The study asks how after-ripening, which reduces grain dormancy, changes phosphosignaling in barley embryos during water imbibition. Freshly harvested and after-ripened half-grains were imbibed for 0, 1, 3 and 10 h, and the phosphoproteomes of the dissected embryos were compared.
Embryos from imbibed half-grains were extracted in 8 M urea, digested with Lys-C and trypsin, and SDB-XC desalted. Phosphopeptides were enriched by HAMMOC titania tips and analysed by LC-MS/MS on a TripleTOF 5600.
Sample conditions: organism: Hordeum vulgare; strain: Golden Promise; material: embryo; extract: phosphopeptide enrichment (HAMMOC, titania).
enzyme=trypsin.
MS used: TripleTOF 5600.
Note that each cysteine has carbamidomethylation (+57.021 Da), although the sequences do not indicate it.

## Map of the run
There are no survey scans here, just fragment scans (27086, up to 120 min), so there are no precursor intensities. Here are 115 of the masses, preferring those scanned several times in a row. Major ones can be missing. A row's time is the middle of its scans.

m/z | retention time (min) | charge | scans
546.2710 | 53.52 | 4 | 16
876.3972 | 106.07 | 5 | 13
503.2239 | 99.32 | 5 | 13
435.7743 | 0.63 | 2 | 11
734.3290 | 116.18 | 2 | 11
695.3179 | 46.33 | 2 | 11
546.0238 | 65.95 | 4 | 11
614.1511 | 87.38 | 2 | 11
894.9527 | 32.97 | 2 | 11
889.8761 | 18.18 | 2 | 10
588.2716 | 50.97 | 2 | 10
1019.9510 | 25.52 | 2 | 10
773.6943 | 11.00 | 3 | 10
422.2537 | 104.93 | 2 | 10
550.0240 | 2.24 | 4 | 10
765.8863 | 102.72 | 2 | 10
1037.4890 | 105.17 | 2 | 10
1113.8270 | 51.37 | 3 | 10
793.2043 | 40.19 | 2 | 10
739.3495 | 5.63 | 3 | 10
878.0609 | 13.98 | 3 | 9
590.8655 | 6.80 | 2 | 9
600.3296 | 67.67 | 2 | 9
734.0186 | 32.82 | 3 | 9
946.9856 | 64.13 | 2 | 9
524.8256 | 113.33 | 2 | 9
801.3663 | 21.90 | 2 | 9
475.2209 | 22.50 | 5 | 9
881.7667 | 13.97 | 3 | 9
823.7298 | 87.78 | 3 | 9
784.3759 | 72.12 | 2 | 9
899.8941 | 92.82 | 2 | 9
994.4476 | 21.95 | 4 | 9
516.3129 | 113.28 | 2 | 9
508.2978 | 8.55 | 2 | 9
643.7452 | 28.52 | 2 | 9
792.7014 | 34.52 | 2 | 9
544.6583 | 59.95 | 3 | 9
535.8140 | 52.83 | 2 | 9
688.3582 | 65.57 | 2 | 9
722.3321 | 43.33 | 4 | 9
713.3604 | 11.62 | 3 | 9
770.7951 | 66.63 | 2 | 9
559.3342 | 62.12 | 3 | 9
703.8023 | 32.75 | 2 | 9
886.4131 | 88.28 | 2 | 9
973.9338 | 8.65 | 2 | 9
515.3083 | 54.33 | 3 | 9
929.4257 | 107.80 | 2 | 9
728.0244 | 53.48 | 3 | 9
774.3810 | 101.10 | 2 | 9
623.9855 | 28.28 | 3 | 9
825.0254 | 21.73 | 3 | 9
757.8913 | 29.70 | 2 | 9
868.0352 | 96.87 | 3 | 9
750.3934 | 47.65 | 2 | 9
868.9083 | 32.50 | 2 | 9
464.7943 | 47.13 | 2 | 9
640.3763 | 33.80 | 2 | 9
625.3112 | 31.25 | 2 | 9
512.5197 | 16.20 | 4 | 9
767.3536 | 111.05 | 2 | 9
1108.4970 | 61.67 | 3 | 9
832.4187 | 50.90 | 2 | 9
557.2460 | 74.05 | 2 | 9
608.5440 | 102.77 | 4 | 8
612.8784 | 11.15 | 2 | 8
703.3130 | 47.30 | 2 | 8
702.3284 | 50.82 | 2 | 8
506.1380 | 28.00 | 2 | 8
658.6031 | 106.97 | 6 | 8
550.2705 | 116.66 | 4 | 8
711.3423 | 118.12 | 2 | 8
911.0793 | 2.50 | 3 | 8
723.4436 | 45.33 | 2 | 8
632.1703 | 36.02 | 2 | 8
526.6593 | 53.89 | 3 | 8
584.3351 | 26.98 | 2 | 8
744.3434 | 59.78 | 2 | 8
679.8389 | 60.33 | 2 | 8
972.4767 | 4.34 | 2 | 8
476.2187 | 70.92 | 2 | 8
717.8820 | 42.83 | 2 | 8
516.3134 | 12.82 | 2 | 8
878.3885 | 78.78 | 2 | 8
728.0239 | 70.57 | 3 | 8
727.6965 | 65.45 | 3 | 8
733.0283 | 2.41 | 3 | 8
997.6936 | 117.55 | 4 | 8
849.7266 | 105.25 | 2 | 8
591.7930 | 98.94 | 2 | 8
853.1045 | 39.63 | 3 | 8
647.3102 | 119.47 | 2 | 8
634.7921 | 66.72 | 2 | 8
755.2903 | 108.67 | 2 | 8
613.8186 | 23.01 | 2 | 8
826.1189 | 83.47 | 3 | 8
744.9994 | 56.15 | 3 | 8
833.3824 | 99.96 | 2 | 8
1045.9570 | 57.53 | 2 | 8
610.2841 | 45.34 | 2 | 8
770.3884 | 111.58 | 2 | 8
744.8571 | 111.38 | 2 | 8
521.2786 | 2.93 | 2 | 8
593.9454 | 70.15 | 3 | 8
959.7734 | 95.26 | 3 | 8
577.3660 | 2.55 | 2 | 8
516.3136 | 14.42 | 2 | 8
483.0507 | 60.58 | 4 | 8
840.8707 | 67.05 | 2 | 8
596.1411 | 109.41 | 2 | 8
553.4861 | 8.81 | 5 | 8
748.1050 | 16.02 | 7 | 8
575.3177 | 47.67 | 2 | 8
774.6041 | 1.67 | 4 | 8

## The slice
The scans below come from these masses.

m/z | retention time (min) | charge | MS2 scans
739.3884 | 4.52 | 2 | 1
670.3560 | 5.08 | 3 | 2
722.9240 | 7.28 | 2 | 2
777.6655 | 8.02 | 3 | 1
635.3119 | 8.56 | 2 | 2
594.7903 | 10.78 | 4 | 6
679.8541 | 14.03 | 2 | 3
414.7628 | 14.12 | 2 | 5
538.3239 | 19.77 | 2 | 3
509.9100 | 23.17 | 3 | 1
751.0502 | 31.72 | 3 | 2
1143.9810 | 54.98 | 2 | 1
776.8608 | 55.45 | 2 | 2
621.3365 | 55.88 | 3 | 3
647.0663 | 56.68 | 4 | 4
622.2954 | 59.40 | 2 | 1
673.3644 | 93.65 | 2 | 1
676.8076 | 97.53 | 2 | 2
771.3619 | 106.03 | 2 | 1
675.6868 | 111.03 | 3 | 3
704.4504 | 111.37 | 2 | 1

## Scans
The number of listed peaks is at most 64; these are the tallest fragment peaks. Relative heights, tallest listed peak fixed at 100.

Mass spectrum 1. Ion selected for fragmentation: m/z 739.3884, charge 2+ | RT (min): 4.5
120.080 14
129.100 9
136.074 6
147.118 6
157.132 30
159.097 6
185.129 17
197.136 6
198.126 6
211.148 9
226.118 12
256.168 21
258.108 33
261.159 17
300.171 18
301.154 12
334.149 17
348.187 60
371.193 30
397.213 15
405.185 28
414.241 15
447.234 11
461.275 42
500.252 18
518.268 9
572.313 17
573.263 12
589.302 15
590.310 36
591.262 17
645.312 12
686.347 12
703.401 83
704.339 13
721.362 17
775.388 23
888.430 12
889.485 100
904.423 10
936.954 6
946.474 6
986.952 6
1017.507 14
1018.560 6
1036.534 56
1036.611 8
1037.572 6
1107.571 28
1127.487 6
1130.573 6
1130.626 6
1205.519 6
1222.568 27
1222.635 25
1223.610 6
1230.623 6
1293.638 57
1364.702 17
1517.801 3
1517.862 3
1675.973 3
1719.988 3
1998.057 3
Assignments:
261.16: y2 +NK
348.19: y3 +S
461.28: y4 +I
590.31: y5 +E
703.40: y6 +I
889.49: y7 +W
1036.53: y8 +F
1107.57: y9 +A
1293.64: y11 +AD
1364.70: y12 +A
185.13: b2 +LA
256.17: b3 +A
371.19: b4 +D
589.30: b6 +AF
775.39: b7 +W
1017.51: b9 +IE
1130.57: b10 +I
572.31: y5-H2O
157.13: a2
258.11: int AAD
300.17: int WI
120.08: imm F
Call: LAADAFWIEISNK
Est. probability: 99%

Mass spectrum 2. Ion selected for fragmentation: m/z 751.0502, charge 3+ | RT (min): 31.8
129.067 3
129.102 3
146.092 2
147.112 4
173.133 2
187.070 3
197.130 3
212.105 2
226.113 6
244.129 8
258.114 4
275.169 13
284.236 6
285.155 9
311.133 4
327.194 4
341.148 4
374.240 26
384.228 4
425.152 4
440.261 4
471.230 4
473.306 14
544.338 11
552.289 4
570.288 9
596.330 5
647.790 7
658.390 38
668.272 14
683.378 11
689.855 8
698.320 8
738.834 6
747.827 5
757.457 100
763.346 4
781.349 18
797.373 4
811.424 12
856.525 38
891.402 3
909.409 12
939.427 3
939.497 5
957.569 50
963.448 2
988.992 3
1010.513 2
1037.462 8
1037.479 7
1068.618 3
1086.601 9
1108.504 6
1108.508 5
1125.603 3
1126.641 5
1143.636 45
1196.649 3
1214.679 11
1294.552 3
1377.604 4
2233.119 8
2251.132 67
Assignments:
147.11: y1 +K
275.17: y3 +GA
374.24: y4 +V
473.31: y5 +V
544.34: y6 +A
658.39: y7 +N
757.46: y8 +V
856.53: y9 +V
957.57: y10 +T
1086.60: y11 +E
1143.64: y12 +G
1214.68: y13 +A
244.13: b2 +DK
668.27: b6
781.35: b7 +L
909.41: b8 +Q
1037.46: b9 +Q
1108.50: b10 +A
1294.55: b12 +GE
647.79: b12 2+
698.32: b13 2+ +T
797.37: b15 2+ +VV
988.99: b19 2+
129.10: y1-H2O
1068.62: y11-H2O
1196.65: y13-H2O
570.29: b6-H3PO4
683.38: b7-H3PO4
763.35: b7-H2O
811.42: b8-H3PO4
891.40: b8-H2O
939.50: b9-H3PO4
1010.51: b10-H3PO4
1377.60: b13-H2O
738.83: b14-H2O 2+
2251.13: precursor
129.07: int AG
187.07: int GE
285.16: int VNA
Call: DKTGS[+79.9663]VLQQAGETVVNAVVGAK
Est. probability: 55%
Lower-ranked matches: DKT[+79.9663]GSVLQQAGETVVNAVVGAK, probability 45%
The fragments leave the site open.

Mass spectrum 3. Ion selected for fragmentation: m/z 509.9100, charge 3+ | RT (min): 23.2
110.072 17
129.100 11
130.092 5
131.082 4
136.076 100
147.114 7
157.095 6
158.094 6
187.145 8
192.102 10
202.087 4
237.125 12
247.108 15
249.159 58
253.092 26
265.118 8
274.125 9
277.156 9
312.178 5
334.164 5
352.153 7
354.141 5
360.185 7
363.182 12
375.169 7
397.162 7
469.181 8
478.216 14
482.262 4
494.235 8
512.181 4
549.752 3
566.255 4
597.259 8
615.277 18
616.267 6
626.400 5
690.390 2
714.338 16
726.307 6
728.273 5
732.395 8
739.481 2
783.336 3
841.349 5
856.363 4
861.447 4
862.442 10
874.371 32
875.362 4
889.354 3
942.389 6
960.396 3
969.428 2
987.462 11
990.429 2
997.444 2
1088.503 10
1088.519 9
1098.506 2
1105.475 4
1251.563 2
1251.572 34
Assignments:
147.11: y1 +K
363.18: y3 +TD
478.22: y4 +D
615.28: y5 +H
714.34: y6 +V
874.37: y7 +C
987.46: y8 +L
494.24: y8 2+
1088.50: y9 +T
1251.56: y10 +Y
277.16: b2 +YL
597.26: y5-H2O
856.36: y7-H2O
969.43: y8-H2O
249.16: a2
237.13: int YT-CO
247.11: int YT-H2O
253.09: int HD
265.12: int YT
274.13: int LC
354.14: int HDT
375.17: int TLC
110.07: imm H
136.08: imm Y
Call: YLYTLCVHDTDK
Est. probability: 99%

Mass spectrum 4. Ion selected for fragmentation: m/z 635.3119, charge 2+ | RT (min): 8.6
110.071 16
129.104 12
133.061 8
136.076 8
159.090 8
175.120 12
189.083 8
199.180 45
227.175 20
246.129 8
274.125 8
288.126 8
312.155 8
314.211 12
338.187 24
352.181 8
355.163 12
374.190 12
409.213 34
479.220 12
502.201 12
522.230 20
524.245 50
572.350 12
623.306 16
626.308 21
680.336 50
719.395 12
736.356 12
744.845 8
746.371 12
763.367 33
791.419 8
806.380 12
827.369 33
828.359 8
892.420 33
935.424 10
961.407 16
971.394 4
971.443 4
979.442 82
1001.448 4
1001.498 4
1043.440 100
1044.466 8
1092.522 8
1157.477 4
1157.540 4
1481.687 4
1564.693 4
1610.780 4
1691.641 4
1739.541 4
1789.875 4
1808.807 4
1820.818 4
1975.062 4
Assignments:
175.12: y1 +R
338.19: y2 +Y
409.21: y3 +A
524.25: y4 +D
623.31: y5 +V
312.16: y5 2+
680.34: y6 +G
827.37: y7 +M[+15.9949]
1043.44: y9 +SE
522.23: y9 2+
227.18: b2 +LL
314.21: b3 +S
746.37: b7
763.37: y7-CH4SO
979.44: y9-CH4SO
1092.52: y10-CH4SO
199.18: a2
626.31: precursor-H2O 2+
136.08: imm Y
Call: LLSEM[+15.9949]GVDAYR
Est. probability: 99%

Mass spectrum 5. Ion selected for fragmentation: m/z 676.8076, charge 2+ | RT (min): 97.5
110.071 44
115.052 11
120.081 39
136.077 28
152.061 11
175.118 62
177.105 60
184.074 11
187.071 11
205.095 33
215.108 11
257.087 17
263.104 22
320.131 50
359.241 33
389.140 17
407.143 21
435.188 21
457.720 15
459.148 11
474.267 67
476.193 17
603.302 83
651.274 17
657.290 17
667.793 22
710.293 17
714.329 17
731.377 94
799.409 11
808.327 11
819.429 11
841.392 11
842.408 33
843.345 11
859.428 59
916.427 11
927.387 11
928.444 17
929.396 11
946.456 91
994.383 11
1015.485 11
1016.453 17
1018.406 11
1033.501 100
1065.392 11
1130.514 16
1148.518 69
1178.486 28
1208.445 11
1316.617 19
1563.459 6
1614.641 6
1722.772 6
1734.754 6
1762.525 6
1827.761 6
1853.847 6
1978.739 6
Assignments:
175.12: y1 +R
359.24: y3 +AI
474.27: y4 +D
603.30: y5 +E
731.38: y6 +Q
859.43: y7 +Q
946.46: y8 +S
1033.50: y9 +S
1148.52: y10 +D
205.10: b2 +GF
994.38: b9
1065.39: b10 +A
1178.49: b11 +I
714.33: y6-NH3
842.41: y7-NH3
928.44: y8-H2O
1015.49: y9-H2O
1016.45: y9-NH3
1130.51: y10-H2O
389.14: b4-H2O
177.11: a2
667.79: precursor-H2O 2+
187.07: int DA
263.10: int FD
120.08: imm F
Call: GFDSSQQEDAIR
Est. probability: 99%

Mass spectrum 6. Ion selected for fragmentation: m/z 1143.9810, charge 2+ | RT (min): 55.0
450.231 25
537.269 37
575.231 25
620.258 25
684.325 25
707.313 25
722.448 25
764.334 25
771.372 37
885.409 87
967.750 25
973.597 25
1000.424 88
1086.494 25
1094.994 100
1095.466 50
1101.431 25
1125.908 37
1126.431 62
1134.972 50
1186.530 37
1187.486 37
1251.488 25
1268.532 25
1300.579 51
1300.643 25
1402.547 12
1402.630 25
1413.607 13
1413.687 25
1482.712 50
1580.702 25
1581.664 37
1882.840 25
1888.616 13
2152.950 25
Assignments:
450.23: y4
537.27: y5 +S
684.33: y6 +F
771.37: y7 +S
885.41: y8 +N
1000.42: y9 +D
1186.53: y11 +SV
1300.58: y12 +N
1413.69: y13 +L
707.31: b7
1101.43: b10 +S[+79.9663]LN
1402.55: b13 +SVD
1094.99: precursor-H3PO4 2+
1134.97: precursor-H2O 2+
Call: AGFESTNS[+79.9663]LNSVDNSFSSTSR
Est. probability: 55%
Lower-ranked matches: AGFES[+79.9663]TNSLNSVDNSFSSTSR, probability 25%; AGFEST[+79.9663]NSLNSVDNSFSSTSR, probability 20%
The fragments leave the site open.

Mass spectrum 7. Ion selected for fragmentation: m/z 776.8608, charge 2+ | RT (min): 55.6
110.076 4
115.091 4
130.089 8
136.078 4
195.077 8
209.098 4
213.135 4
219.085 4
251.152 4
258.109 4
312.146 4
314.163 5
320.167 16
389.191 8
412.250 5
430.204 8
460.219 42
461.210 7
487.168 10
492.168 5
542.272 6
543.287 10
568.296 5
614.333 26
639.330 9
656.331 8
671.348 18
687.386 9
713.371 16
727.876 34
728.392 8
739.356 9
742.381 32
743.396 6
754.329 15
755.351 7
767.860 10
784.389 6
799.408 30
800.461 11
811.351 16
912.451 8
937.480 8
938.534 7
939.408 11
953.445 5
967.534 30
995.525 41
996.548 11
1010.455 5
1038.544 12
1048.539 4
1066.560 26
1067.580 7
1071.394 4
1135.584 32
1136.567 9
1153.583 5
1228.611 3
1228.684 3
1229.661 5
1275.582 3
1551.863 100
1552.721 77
Assignments:
487.17: y4
754.33: y7 +PVA
811.35: y8 +G
939.41: y10 +GA
430.20: b4
543.29: b5 +L
614.33: b6 +A
671.35: b7 +G
742.38: b8 +A
799.41: b9 +G
995.53: b11 +PV
1066.56: b12 +A
739.36: b15 2+ +S[+79.9663]PF
460.22: y5-H3PO4
656.33: y7-H3PO4
713.37: y8-H3PO4
784.39: y9-H3PO4
912.45: y11-H3PO4
1048.54: b12-H2O
1135.58: b13-H3PO4
568.30: b13-H3PO4 2+
967.53: a11
727.88: precursor-H3PO4 2+
767.86: precursor-H2O 2+
1552.72: precursor
Call: RSDALAGAGPVAS[+79.9663]PFG
Est. probability: 99%

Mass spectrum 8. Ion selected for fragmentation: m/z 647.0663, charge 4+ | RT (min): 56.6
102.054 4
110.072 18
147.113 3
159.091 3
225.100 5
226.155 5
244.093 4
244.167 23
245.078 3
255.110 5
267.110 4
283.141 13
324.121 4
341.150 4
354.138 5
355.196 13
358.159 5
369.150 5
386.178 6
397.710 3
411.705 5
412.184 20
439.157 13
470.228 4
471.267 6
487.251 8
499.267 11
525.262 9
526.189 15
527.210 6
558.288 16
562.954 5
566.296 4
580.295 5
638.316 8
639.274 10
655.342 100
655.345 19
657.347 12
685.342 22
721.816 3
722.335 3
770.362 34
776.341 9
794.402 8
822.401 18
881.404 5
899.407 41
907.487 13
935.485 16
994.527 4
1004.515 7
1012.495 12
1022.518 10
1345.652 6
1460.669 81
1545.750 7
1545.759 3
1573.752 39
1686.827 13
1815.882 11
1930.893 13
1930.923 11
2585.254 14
Assignments:
147.11: y1 +K
244.17: y2 +P
487.25: y4 +NE
558.29: y5 +A
655.34: y6 +P
770.36: y7 +D
899.41: y8 +E
1012.50: y9 +L
386.18: b3 +DRN
499.27: b4 +L
685.34: b5 +W
822.40: b6 +H
411.71: b6 2+
935.49: b7 +L
1022.52: b8 +S
580.30: b9 2+ +H
1345.65: b11 +EG
1460.67: b12 +D
1573.75: b13 +I
525.26: b13 3+
1686.83: b14 +L
562.95: b14 3+
1815.88: b15 +E
1930.89: b16 +D
226.16: y2-H2O
355.20: y3-H2O
470.23: y4-NH3
638.32: y6-NH3
881.40: y8-H2O
255.11: b2-NH3
369.15: b3-NH3
1004.52: b8-H2O
471.27: a4
657.35: a5
794.40: a6
907.49: a7
994.53: a8
1545.76: a13
2585.25: precursor
225.10: int SH
244.09: int NE
245.08: int ED
267.11: int HE
283.14: int PAN
354.14: int SHE
358.16: int LED
412.18: int PANE
439.16: int HEGD
102.05: imm E
110.07: imm H
159.09: imm W
Call: DRNLWHLSHEGDILEDPANEPK
Est. probability: 90%
Lower-ranked matches: DRNLWHLSHEGDLLEDPANEPK, probability 10%
Leucine and isoleucine cannot be told apart here.

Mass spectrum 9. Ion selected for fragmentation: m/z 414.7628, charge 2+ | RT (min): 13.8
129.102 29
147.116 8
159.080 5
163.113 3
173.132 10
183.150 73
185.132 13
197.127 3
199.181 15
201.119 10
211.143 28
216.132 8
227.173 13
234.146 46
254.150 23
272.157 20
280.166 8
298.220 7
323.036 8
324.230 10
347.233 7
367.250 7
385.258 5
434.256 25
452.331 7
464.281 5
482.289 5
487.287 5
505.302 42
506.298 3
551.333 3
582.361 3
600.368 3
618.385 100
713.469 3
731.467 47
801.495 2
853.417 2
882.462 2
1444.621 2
Assignments:
234.15: y2 +SK
347.23: y3 +L
434.26: y4 +S
505.30: y5 +A
618.39: y6 +L
731.47: y7 +L
211.14: b2 +PL
324.23: b3 +L
482.29: b5 +AS
129.10: y1-H2O
216.13: y2-H2O
487.29: y5-H2O
600.37: y6-H2O
713.47: y7-H2O
464.28: b5-H2O
183.15: a2
Call: PLLASLSK
Est. probability: 99%

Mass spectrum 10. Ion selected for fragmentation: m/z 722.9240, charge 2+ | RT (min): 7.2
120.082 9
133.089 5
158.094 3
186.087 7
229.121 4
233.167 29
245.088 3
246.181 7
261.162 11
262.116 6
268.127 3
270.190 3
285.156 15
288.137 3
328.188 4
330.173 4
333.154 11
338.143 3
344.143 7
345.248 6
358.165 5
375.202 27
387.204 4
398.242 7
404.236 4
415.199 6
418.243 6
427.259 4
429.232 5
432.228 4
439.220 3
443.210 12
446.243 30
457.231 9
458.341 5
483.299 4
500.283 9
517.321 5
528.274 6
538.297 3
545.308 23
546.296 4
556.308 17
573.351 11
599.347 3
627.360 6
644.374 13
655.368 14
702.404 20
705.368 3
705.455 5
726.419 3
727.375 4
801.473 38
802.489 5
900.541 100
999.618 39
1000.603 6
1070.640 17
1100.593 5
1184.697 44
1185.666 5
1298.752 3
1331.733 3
Assignments: -
Call: none found

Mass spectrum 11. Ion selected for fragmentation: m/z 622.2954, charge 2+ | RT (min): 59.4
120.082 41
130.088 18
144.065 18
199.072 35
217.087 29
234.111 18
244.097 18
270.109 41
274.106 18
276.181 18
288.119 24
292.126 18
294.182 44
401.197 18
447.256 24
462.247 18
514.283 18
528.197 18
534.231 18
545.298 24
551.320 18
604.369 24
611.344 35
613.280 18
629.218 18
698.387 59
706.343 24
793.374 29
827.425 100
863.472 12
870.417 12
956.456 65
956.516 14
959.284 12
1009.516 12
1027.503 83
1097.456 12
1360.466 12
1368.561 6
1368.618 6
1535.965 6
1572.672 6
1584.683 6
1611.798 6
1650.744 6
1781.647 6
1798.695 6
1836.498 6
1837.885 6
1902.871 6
Assignments:
294.18: y2 +FK
611.34: y5 +GFL
698.39: y6 +S
827.43: y7 +E
956.46: y8 +E
1027.50: y9 +A
288.12: b3 +DTA
1097.46: b10
130.09: y1-NH3
1009.52: y9-H2O
199.07: b2-H2O
270.11: b3-H2O
528.20: b5-H2O
613.28: precursor-H2O 2+
292.13: int SGF
120.08: imm F
Call: DTAEESGFLFK
Est. probability: 99%

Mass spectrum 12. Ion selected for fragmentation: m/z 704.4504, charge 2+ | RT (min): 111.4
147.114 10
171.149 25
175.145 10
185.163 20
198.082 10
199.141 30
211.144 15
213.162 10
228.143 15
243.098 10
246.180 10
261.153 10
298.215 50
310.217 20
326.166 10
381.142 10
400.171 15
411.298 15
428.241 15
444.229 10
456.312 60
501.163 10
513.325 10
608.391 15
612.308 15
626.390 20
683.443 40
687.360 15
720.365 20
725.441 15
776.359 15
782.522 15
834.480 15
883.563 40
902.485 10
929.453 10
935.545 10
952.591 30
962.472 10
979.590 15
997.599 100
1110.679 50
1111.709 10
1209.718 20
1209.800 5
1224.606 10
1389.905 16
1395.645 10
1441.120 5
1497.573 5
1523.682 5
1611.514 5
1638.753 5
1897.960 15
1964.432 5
Assignments:
147.11: y1 +K
246.18: y2 +V
456.31: y4 +PL
683.44: y6 +NL
782.52: y7 +V
883.56: y8 +T
997.60: y9 +N
1110.68: y10 +L
199.14: b2 +VV
298.22: b3 +V
411.30: b4 +L
626.39: b6 +NT
952.59: b9 +VNL
979.59: y9-H2O
935.55: b9-NH3
171.15: a2
211.14: int LP
213.16: int VL
Call: VVVLNTVNLPLVK
Est. probability: 99%

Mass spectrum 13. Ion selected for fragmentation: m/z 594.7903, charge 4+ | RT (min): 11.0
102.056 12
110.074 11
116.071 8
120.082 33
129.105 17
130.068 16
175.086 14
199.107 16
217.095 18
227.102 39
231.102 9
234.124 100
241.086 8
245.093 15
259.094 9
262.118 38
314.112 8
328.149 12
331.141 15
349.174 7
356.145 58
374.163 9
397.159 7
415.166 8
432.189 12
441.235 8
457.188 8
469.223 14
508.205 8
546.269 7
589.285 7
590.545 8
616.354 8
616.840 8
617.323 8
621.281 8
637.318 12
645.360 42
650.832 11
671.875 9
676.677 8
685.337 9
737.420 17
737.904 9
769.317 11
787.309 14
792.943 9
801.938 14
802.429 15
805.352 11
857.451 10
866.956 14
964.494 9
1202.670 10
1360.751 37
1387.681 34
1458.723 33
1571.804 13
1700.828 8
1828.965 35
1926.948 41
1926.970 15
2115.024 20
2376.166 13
Assignments:
650.83: y11 2+
1387.68: y12 +S
1458.72: y13 +A
1571.80: y14 +I
1700.83: y15 +E
1926.95: y17 +PE
676.68: y18 3+ +T
2115.02: y19 +S
262.12: b2 +NF
1202.67: y11-H3PO4
645.36: y12-H3PO4 2+
685.34: y12-H2O 2+
1360.75: y13-H3PO4
737.42: y14-H3PO4 2+
801.94: y15-H3PO4 2+
1828.97: y17-H3PO4
245.09: b2-NH3
331.14: b3-H2O
432.19: b4-H2O
234.12: a2
199.11: int TP
227.10: int PE
259.09: int EE
328.15: int TPE
356.15: int PEE
102.06: imm E
120.08: imm F
Call: NFSTPEEIASGTSGRPRS[+79.9663]FKK
Est. probability: 40%
Lower-ranked matches: NFSTPEEIASGTS[+79.9663]GRPRSFKK, probability 25%; NFSTPEEIASGT[+79.9663]SGRPRSFKK, probability 25%; something unlisted, probability 10%
The fragments leave the site open.

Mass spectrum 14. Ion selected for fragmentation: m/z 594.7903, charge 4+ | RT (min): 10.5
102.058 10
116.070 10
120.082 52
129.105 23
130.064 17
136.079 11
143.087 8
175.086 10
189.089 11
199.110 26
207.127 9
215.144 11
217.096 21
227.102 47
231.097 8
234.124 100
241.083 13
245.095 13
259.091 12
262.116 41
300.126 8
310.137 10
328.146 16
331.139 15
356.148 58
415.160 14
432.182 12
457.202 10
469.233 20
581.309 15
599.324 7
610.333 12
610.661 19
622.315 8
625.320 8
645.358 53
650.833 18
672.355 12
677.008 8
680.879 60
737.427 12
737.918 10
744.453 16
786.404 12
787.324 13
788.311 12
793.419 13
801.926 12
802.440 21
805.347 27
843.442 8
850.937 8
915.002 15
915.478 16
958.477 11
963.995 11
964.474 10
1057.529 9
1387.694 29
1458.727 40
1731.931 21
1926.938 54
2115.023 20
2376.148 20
Assignments:
622.32: y10 2+
650.83: y11 2+ +G
1387.69: y12 +S
1458.73: y13 +A
786.40: y14 2+ +I
850.94: y15 2+ +E
1926.94: y17 +PE
964.00: y17 2+
2115.02: y19 +ST
262.12: b2 +NF
805.35: b7
744.45: y6-H3PO4
645.36: y12-H3PO4 2+
680.88: y13-H3PO4 2+
737.43: y14-H3PO4 2+
801.93: y15-H3PO4 2+
1731.93: y16-H3PO4
915.00: y17-H3PO4 2+
245.10: b2-NH3
331.14: b3-H2O
432.18: b4-H2O
787.32: b7-H2O
788.31: b7-NH3
234.12: a2
2376.15: precursor
189.09: int ST
199.11: int TP
227.10: int PE
356.15: int PEE
469.23: int PEEI
120.08: imm F
Call: NFSTPEEIASGTSGRPRS[+79.9663]FKK
Est. probability: 75%
Lower-ranked matches: NFSTPEEIASGTS[+79.9663]GRPRSFKK, probability 10%; NFSTPEEIASGT[+79.9663]SGRPRSFKK, probability 10%
The fragments leave the site open.

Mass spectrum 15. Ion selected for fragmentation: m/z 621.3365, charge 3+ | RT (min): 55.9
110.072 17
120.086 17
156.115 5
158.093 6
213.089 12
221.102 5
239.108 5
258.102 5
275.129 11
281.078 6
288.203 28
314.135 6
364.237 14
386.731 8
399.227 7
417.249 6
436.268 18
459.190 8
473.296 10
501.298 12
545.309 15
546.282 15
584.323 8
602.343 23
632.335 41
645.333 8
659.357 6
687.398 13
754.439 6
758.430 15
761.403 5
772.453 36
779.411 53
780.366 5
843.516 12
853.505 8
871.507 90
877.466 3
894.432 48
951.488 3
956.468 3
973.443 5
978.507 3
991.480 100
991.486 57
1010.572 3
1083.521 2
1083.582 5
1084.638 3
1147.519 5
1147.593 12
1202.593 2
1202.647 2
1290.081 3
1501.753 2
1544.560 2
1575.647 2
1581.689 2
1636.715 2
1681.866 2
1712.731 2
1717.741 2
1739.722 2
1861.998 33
Assignments:
288.20: y2 +LR
417.25: y3 +E
545.31: y4 +Q
632.34: y5 +S
779.41: y6 +F
894.43: y7 +D
991.49: y8 +P
1147.59: y10 +GV
364.24: b3 +ILH
501.30: b4 +H
602.34: b5 +T
772.45: b7 +IG
386.73: b7 2+
871.51: b8 +V
436.27: b8 2+
1083.58: b10 +PD
659.36: b12 2+ +FS
158.09: y1-NH3
761.40: y6-H2O
584.32: b5-H2O
754.44: b7-H2O
853.51: b8-H2O
1862.00: precursor
213.09: int PD
275.13: int HH
110.07: imm H
Call: ILHHTIGVPDFSQELR
Est. probability: 99%

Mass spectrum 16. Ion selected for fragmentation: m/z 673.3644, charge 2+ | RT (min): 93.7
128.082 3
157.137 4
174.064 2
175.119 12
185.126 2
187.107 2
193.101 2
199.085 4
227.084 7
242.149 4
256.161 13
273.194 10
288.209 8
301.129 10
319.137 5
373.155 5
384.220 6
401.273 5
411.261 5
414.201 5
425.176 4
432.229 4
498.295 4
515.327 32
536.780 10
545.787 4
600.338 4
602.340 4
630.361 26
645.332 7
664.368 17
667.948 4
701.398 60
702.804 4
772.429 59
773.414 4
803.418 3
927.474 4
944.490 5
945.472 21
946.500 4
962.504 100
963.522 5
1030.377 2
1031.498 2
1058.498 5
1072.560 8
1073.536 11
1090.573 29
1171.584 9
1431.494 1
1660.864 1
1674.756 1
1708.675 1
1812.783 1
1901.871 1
Assignments:
175.12: y1 +R
515.33: y4 +NLL
630.36: y5 +D
701.40: y6 +A
772.43: y7 +A
962.50: y8 +W[+3.9949]
1090.57: y9 +Q
545.79: y9 2+
256.16: b3 +AAL
384.22: b4 +Q
645.33: b6 +W[+3.9949]A
498.30: y4-NH3
944.49: y8-H2O
945.47: y8-NH3
1072.56: y9-H2O
1073.54: y9-NH3
536.78: y9-H2O 2+
664.37: precursor-H2O 2+
242.15: int LQ
Call: AALQW[+3.9949]AADNLLR
Est. probability: 90%

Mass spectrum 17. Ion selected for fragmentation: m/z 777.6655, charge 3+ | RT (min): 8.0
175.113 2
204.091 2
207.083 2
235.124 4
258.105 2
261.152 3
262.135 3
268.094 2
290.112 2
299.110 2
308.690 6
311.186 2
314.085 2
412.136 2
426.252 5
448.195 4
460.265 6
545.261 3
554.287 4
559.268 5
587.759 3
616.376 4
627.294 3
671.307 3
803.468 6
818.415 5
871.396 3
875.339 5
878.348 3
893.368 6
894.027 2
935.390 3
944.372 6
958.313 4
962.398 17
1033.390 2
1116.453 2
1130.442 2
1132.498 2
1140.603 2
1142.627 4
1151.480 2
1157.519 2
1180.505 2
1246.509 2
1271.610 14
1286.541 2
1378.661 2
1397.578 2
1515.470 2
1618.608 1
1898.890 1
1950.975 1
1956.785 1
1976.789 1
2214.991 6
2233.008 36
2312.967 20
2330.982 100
Assignments:
460.27: y3 +WVR
616.38: y4 +R
308.69: y4 2+
818.42: y6 +SD
559.27: y9 2+ +PSD
1271.61: y11 +PG
893.37: b9
1157.52: y10-NH3
627.29: y11-H2O 2+
962.40: b10-H3PO4
1116.45: b12-H3PO4
2330.98: precursor
Call: ESSGGGFRDS[+79.9663]PGPSDSDRWVR
Est. probability: 90%

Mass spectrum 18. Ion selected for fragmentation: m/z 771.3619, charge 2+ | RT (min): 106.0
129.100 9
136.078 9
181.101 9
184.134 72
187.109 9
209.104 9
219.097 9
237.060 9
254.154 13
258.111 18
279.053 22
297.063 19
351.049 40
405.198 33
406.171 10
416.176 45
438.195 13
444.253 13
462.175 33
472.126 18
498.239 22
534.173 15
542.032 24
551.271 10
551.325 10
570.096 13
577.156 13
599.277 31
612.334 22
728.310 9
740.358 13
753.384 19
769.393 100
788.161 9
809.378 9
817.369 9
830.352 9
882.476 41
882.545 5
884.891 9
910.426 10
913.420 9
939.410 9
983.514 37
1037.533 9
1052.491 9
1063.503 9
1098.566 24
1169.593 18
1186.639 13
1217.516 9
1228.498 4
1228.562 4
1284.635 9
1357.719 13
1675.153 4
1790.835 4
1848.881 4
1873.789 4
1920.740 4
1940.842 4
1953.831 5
Assignments:
498.24: y4
769.39: y7 +GLT
882.48: y8 +L
983.51: y9 +T
1098.57: y10 +D
1169.59: y11 +A
1284.64: y12 +D
258.11: b3 +AGE
830.35: b9
Call: AGEDADTLGLTGHER
Est. probability: 99%

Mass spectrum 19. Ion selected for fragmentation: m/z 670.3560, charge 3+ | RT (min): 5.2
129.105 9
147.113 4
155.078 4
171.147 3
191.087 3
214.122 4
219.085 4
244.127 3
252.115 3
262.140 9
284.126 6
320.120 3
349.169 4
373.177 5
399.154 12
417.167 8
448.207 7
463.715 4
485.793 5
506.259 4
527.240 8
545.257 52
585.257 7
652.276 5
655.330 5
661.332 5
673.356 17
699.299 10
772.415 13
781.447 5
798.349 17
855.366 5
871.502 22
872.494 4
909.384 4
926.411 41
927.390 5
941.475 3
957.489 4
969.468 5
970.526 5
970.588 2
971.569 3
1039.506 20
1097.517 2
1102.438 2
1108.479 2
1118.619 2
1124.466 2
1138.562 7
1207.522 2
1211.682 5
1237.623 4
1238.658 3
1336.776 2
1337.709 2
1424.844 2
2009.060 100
Assignments:
147.11: y1 +K
262.14: y2 +D
448.21: y4 +GE
545.26: y5 +P
673.36: y6 +K
772.42: y7 +V
871.50: y8 +V
1211.68: y12
781.45: y15 2+ +HNV
699.30: b6
798.35: b7 +V
855.37: b8 +G
926.41: b9 +A
463.72: b9 2+
1039.51: b10 +L
1138.56: b11 +V
1237.62: b12 +V
244.13: y2-H2O
373.18: y3-H2O
527.24: y5-H2O
655.33: y6-H2O
284.13: b5-H2O 2+
909.38: b9-NH3
191.09: a2
2009.06: precursor
399.15: int PGED
Call: SMTQHNVGALVVVKPGEDK
Est. probability: 99%

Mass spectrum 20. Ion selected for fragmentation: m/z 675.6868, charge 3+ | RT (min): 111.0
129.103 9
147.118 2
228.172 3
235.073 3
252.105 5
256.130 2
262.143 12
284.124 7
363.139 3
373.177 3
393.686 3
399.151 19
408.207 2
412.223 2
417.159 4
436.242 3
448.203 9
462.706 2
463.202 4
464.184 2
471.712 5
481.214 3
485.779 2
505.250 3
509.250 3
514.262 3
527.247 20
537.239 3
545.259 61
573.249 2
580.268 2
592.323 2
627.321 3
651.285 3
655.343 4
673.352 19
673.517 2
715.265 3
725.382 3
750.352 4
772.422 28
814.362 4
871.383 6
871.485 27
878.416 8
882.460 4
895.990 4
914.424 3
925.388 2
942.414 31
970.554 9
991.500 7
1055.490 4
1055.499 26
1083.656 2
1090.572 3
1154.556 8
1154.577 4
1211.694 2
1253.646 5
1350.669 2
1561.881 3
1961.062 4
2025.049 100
Compared with scan 19, this peptide measures about 15.99 Da heavier. Recurring here: scan 19's y2, y4, y5, y6, y7, y8 and y12. Moved by the same mass, divided by the ion's charge: that scan's b9 to 942.41, b9 2+ to 471.71, b10 to 1055.49, b11 to 1154.56.
Assignments:
262.14: y2 +DK
448.20: y4 +GE
545.26: y5 +P
673.35: y6 +K
772.42: y7 +V
871.49: y8 +V
436.24: y8 2+
970.55: y9 +V
485.78: y9 2+
1083.66: y10 +L
1211.69: y12 +GA
1561.88: y15 +HNV
895.99: y17 2+ +TQ
235.07: b2 +SM[+15.9949]
464.18: b4 +TQ
814.36: b7 +HNV
871.38: b8 +G
942.41: b9 +A
471.71: b9 2+
1055.49: b10 +L
1154.56: b11 +V
1253.65: b12 +V
627.32: b12 2+
882.46: b17 2+
129.10: y1-H2O
373.18: y3-H2O
527.25: y5-H2O
655.34: y6-H2O
537.24: b5-CH4SO
651.29: b6-CH4SO
750.35: b7-CH4SO
878.42: b9-CH4SO
925.39: b9-NH3
462.71: b9-H2O 2+
463.20: b9-NH3 2+
991.50: b10-CH4SO
1090.57: b11-CH4SO
2025.05: precursor
228.17: int VK
284.12: int PGE
399.15: int PGED
412.22: int KPGE
481.21: int TQHN
Call: SM[+15.9949]TQHNVGALVVVKPGEDK
Est. probability: 99%

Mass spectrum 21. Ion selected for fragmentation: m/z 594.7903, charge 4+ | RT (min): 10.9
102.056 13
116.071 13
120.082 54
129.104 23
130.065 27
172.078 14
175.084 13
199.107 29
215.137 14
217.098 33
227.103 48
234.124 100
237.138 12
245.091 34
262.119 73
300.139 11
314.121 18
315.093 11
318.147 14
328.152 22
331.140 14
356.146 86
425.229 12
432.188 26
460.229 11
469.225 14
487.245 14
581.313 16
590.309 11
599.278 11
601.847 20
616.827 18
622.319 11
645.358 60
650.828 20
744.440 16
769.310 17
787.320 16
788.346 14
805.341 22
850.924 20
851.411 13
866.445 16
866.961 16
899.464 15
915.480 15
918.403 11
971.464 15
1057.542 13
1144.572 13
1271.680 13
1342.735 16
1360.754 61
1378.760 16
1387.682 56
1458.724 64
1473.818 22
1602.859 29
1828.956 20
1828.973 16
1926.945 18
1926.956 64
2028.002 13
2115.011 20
Assignments:
622.32: y10 2+
650.83: y11 2+ +G
1387.68: y12 +S
1458.72: y13 +A
850.92: y15 2+ +EI
1926.95: y17 +PE
2028.00: y18 +T
2115.01: y19 +S
262.12: b2 +NF
805.34: b7
129.10: y1-H2O
744.44: y6-H3PO4
601.85: y11-H3PO4 2+
645.36: y12-H3PO4 2+
1360.75: y13-H3PO4
1473.82: y14-H3PO4
1602.86: y15-H3PO4
1828.97: y17-H3PO4
245.09: b2-NH3
331.14: b3-H2O
432.19: b4-H2O
787.32: b7-H2O
234.12: a2
199.11: int TP
227.10: int PE
328.15: int TPE
356.15: int PEE
102.06: imm E
120.08: imm F
Call: NFSTPEEIASGTSGRPRS[+79.9663]FKK
Est. probability: 55%
Lower-ranked matches: NFSTPEEIASGTS[+79.9663]GRPRSFKK, probability 25%; NFSTPEEIASGT[+79.9663]SGRPRSFKK, probability 20%
The fragments leave the site open.

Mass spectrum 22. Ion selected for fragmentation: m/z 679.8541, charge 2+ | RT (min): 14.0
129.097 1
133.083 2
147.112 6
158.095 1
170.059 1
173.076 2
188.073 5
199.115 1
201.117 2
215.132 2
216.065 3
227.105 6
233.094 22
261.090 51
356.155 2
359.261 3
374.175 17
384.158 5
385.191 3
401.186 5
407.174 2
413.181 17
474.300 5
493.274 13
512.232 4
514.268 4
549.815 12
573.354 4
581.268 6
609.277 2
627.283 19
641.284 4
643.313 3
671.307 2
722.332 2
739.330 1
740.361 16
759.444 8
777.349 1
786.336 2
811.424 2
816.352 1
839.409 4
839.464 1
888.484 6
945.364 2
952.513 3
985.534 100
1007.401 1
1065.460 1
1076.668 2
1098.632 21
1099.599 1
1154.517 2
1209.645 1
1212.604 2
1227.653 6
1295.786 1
Assignments:
147.11: y1 +K
359.26: y3 +IV
474.30: y4 +D
573.35: y5 +V
759.44: y6 +W
888.48: y7 +E
985.53: y8 +P
493.27: y8 2+
1098.63: y9 +L
549.82: y9 2+
1227.65: y10 +E
261.09: b2 +ME
374.18: b3 +L
786.34: b6 +PEW
1212.60: b10
1209.65: y10-H2O
233.09: a2
401.19: int WVD
413.18: int PEW
514.27: int WVDI
740.36: int PEWVDI
Call: MELPEWVDIVK
Est. probability: 99%

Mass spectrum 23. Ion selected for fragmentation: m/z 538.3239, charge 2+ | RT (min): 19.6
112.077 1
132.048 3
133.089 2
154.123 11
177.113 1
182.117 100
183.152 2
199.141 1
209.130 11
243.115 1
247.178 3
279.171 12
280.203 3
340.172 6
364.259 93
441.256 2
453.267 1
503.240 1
Assignments: -
Call: no confident match

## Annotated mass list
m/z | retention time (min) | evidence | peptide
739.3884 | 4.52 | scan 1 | LAADAFWIEISNK
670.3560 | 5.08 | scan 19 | SMTQHNVGALVVVKPGEDK
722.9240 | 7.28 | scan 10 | unassigned
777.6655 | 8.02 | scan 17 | ESSGGGFRDS[+79.9663]PGPSDSDRWVR
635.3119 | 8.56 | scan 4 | LLSEM[+15.9949]GVDAYR
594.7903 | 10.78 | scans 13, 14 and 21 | NFSTPEEIASGTSGRPRS[+79.9663]FKK (site uncertain)
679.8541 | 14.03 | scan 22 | MELPEWVDIVK
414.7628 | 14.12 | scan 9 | PLLASLSK
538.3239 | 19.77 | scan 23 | unassigned
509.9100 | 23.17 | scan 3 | YLYTLCVHDTDK
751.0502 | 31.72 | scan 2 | DKTGS[+79.9663]VLQQAGETVVNAVVGAK (site uncertain)
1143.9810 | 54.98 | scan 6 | AGFESTNS[+79.9663]LNSVDNSFSSTSR (site uncertain)
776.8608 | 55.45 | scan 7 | RSDALAGAGPVAS[+79.9663]PFG
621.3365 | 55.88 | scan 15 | ILHHTIGVPDFSQELR
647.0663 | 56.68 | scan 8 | DRNLWHLSHEGDILEDPANEPK
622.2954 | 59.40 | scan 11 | DTAEESGFLFK
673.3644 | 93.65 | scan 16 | AALQW[+3.9949]AADNLLR
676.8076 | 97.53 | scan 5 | GFDSSQQEDAIR
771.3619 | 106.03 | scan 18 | AGEDADTLGLTGHER
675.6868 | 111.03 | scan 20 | SM[+15.9949]TQHNVGALVVVKPGEDK
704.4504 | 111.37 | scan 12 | VVVLNTVNLPLVK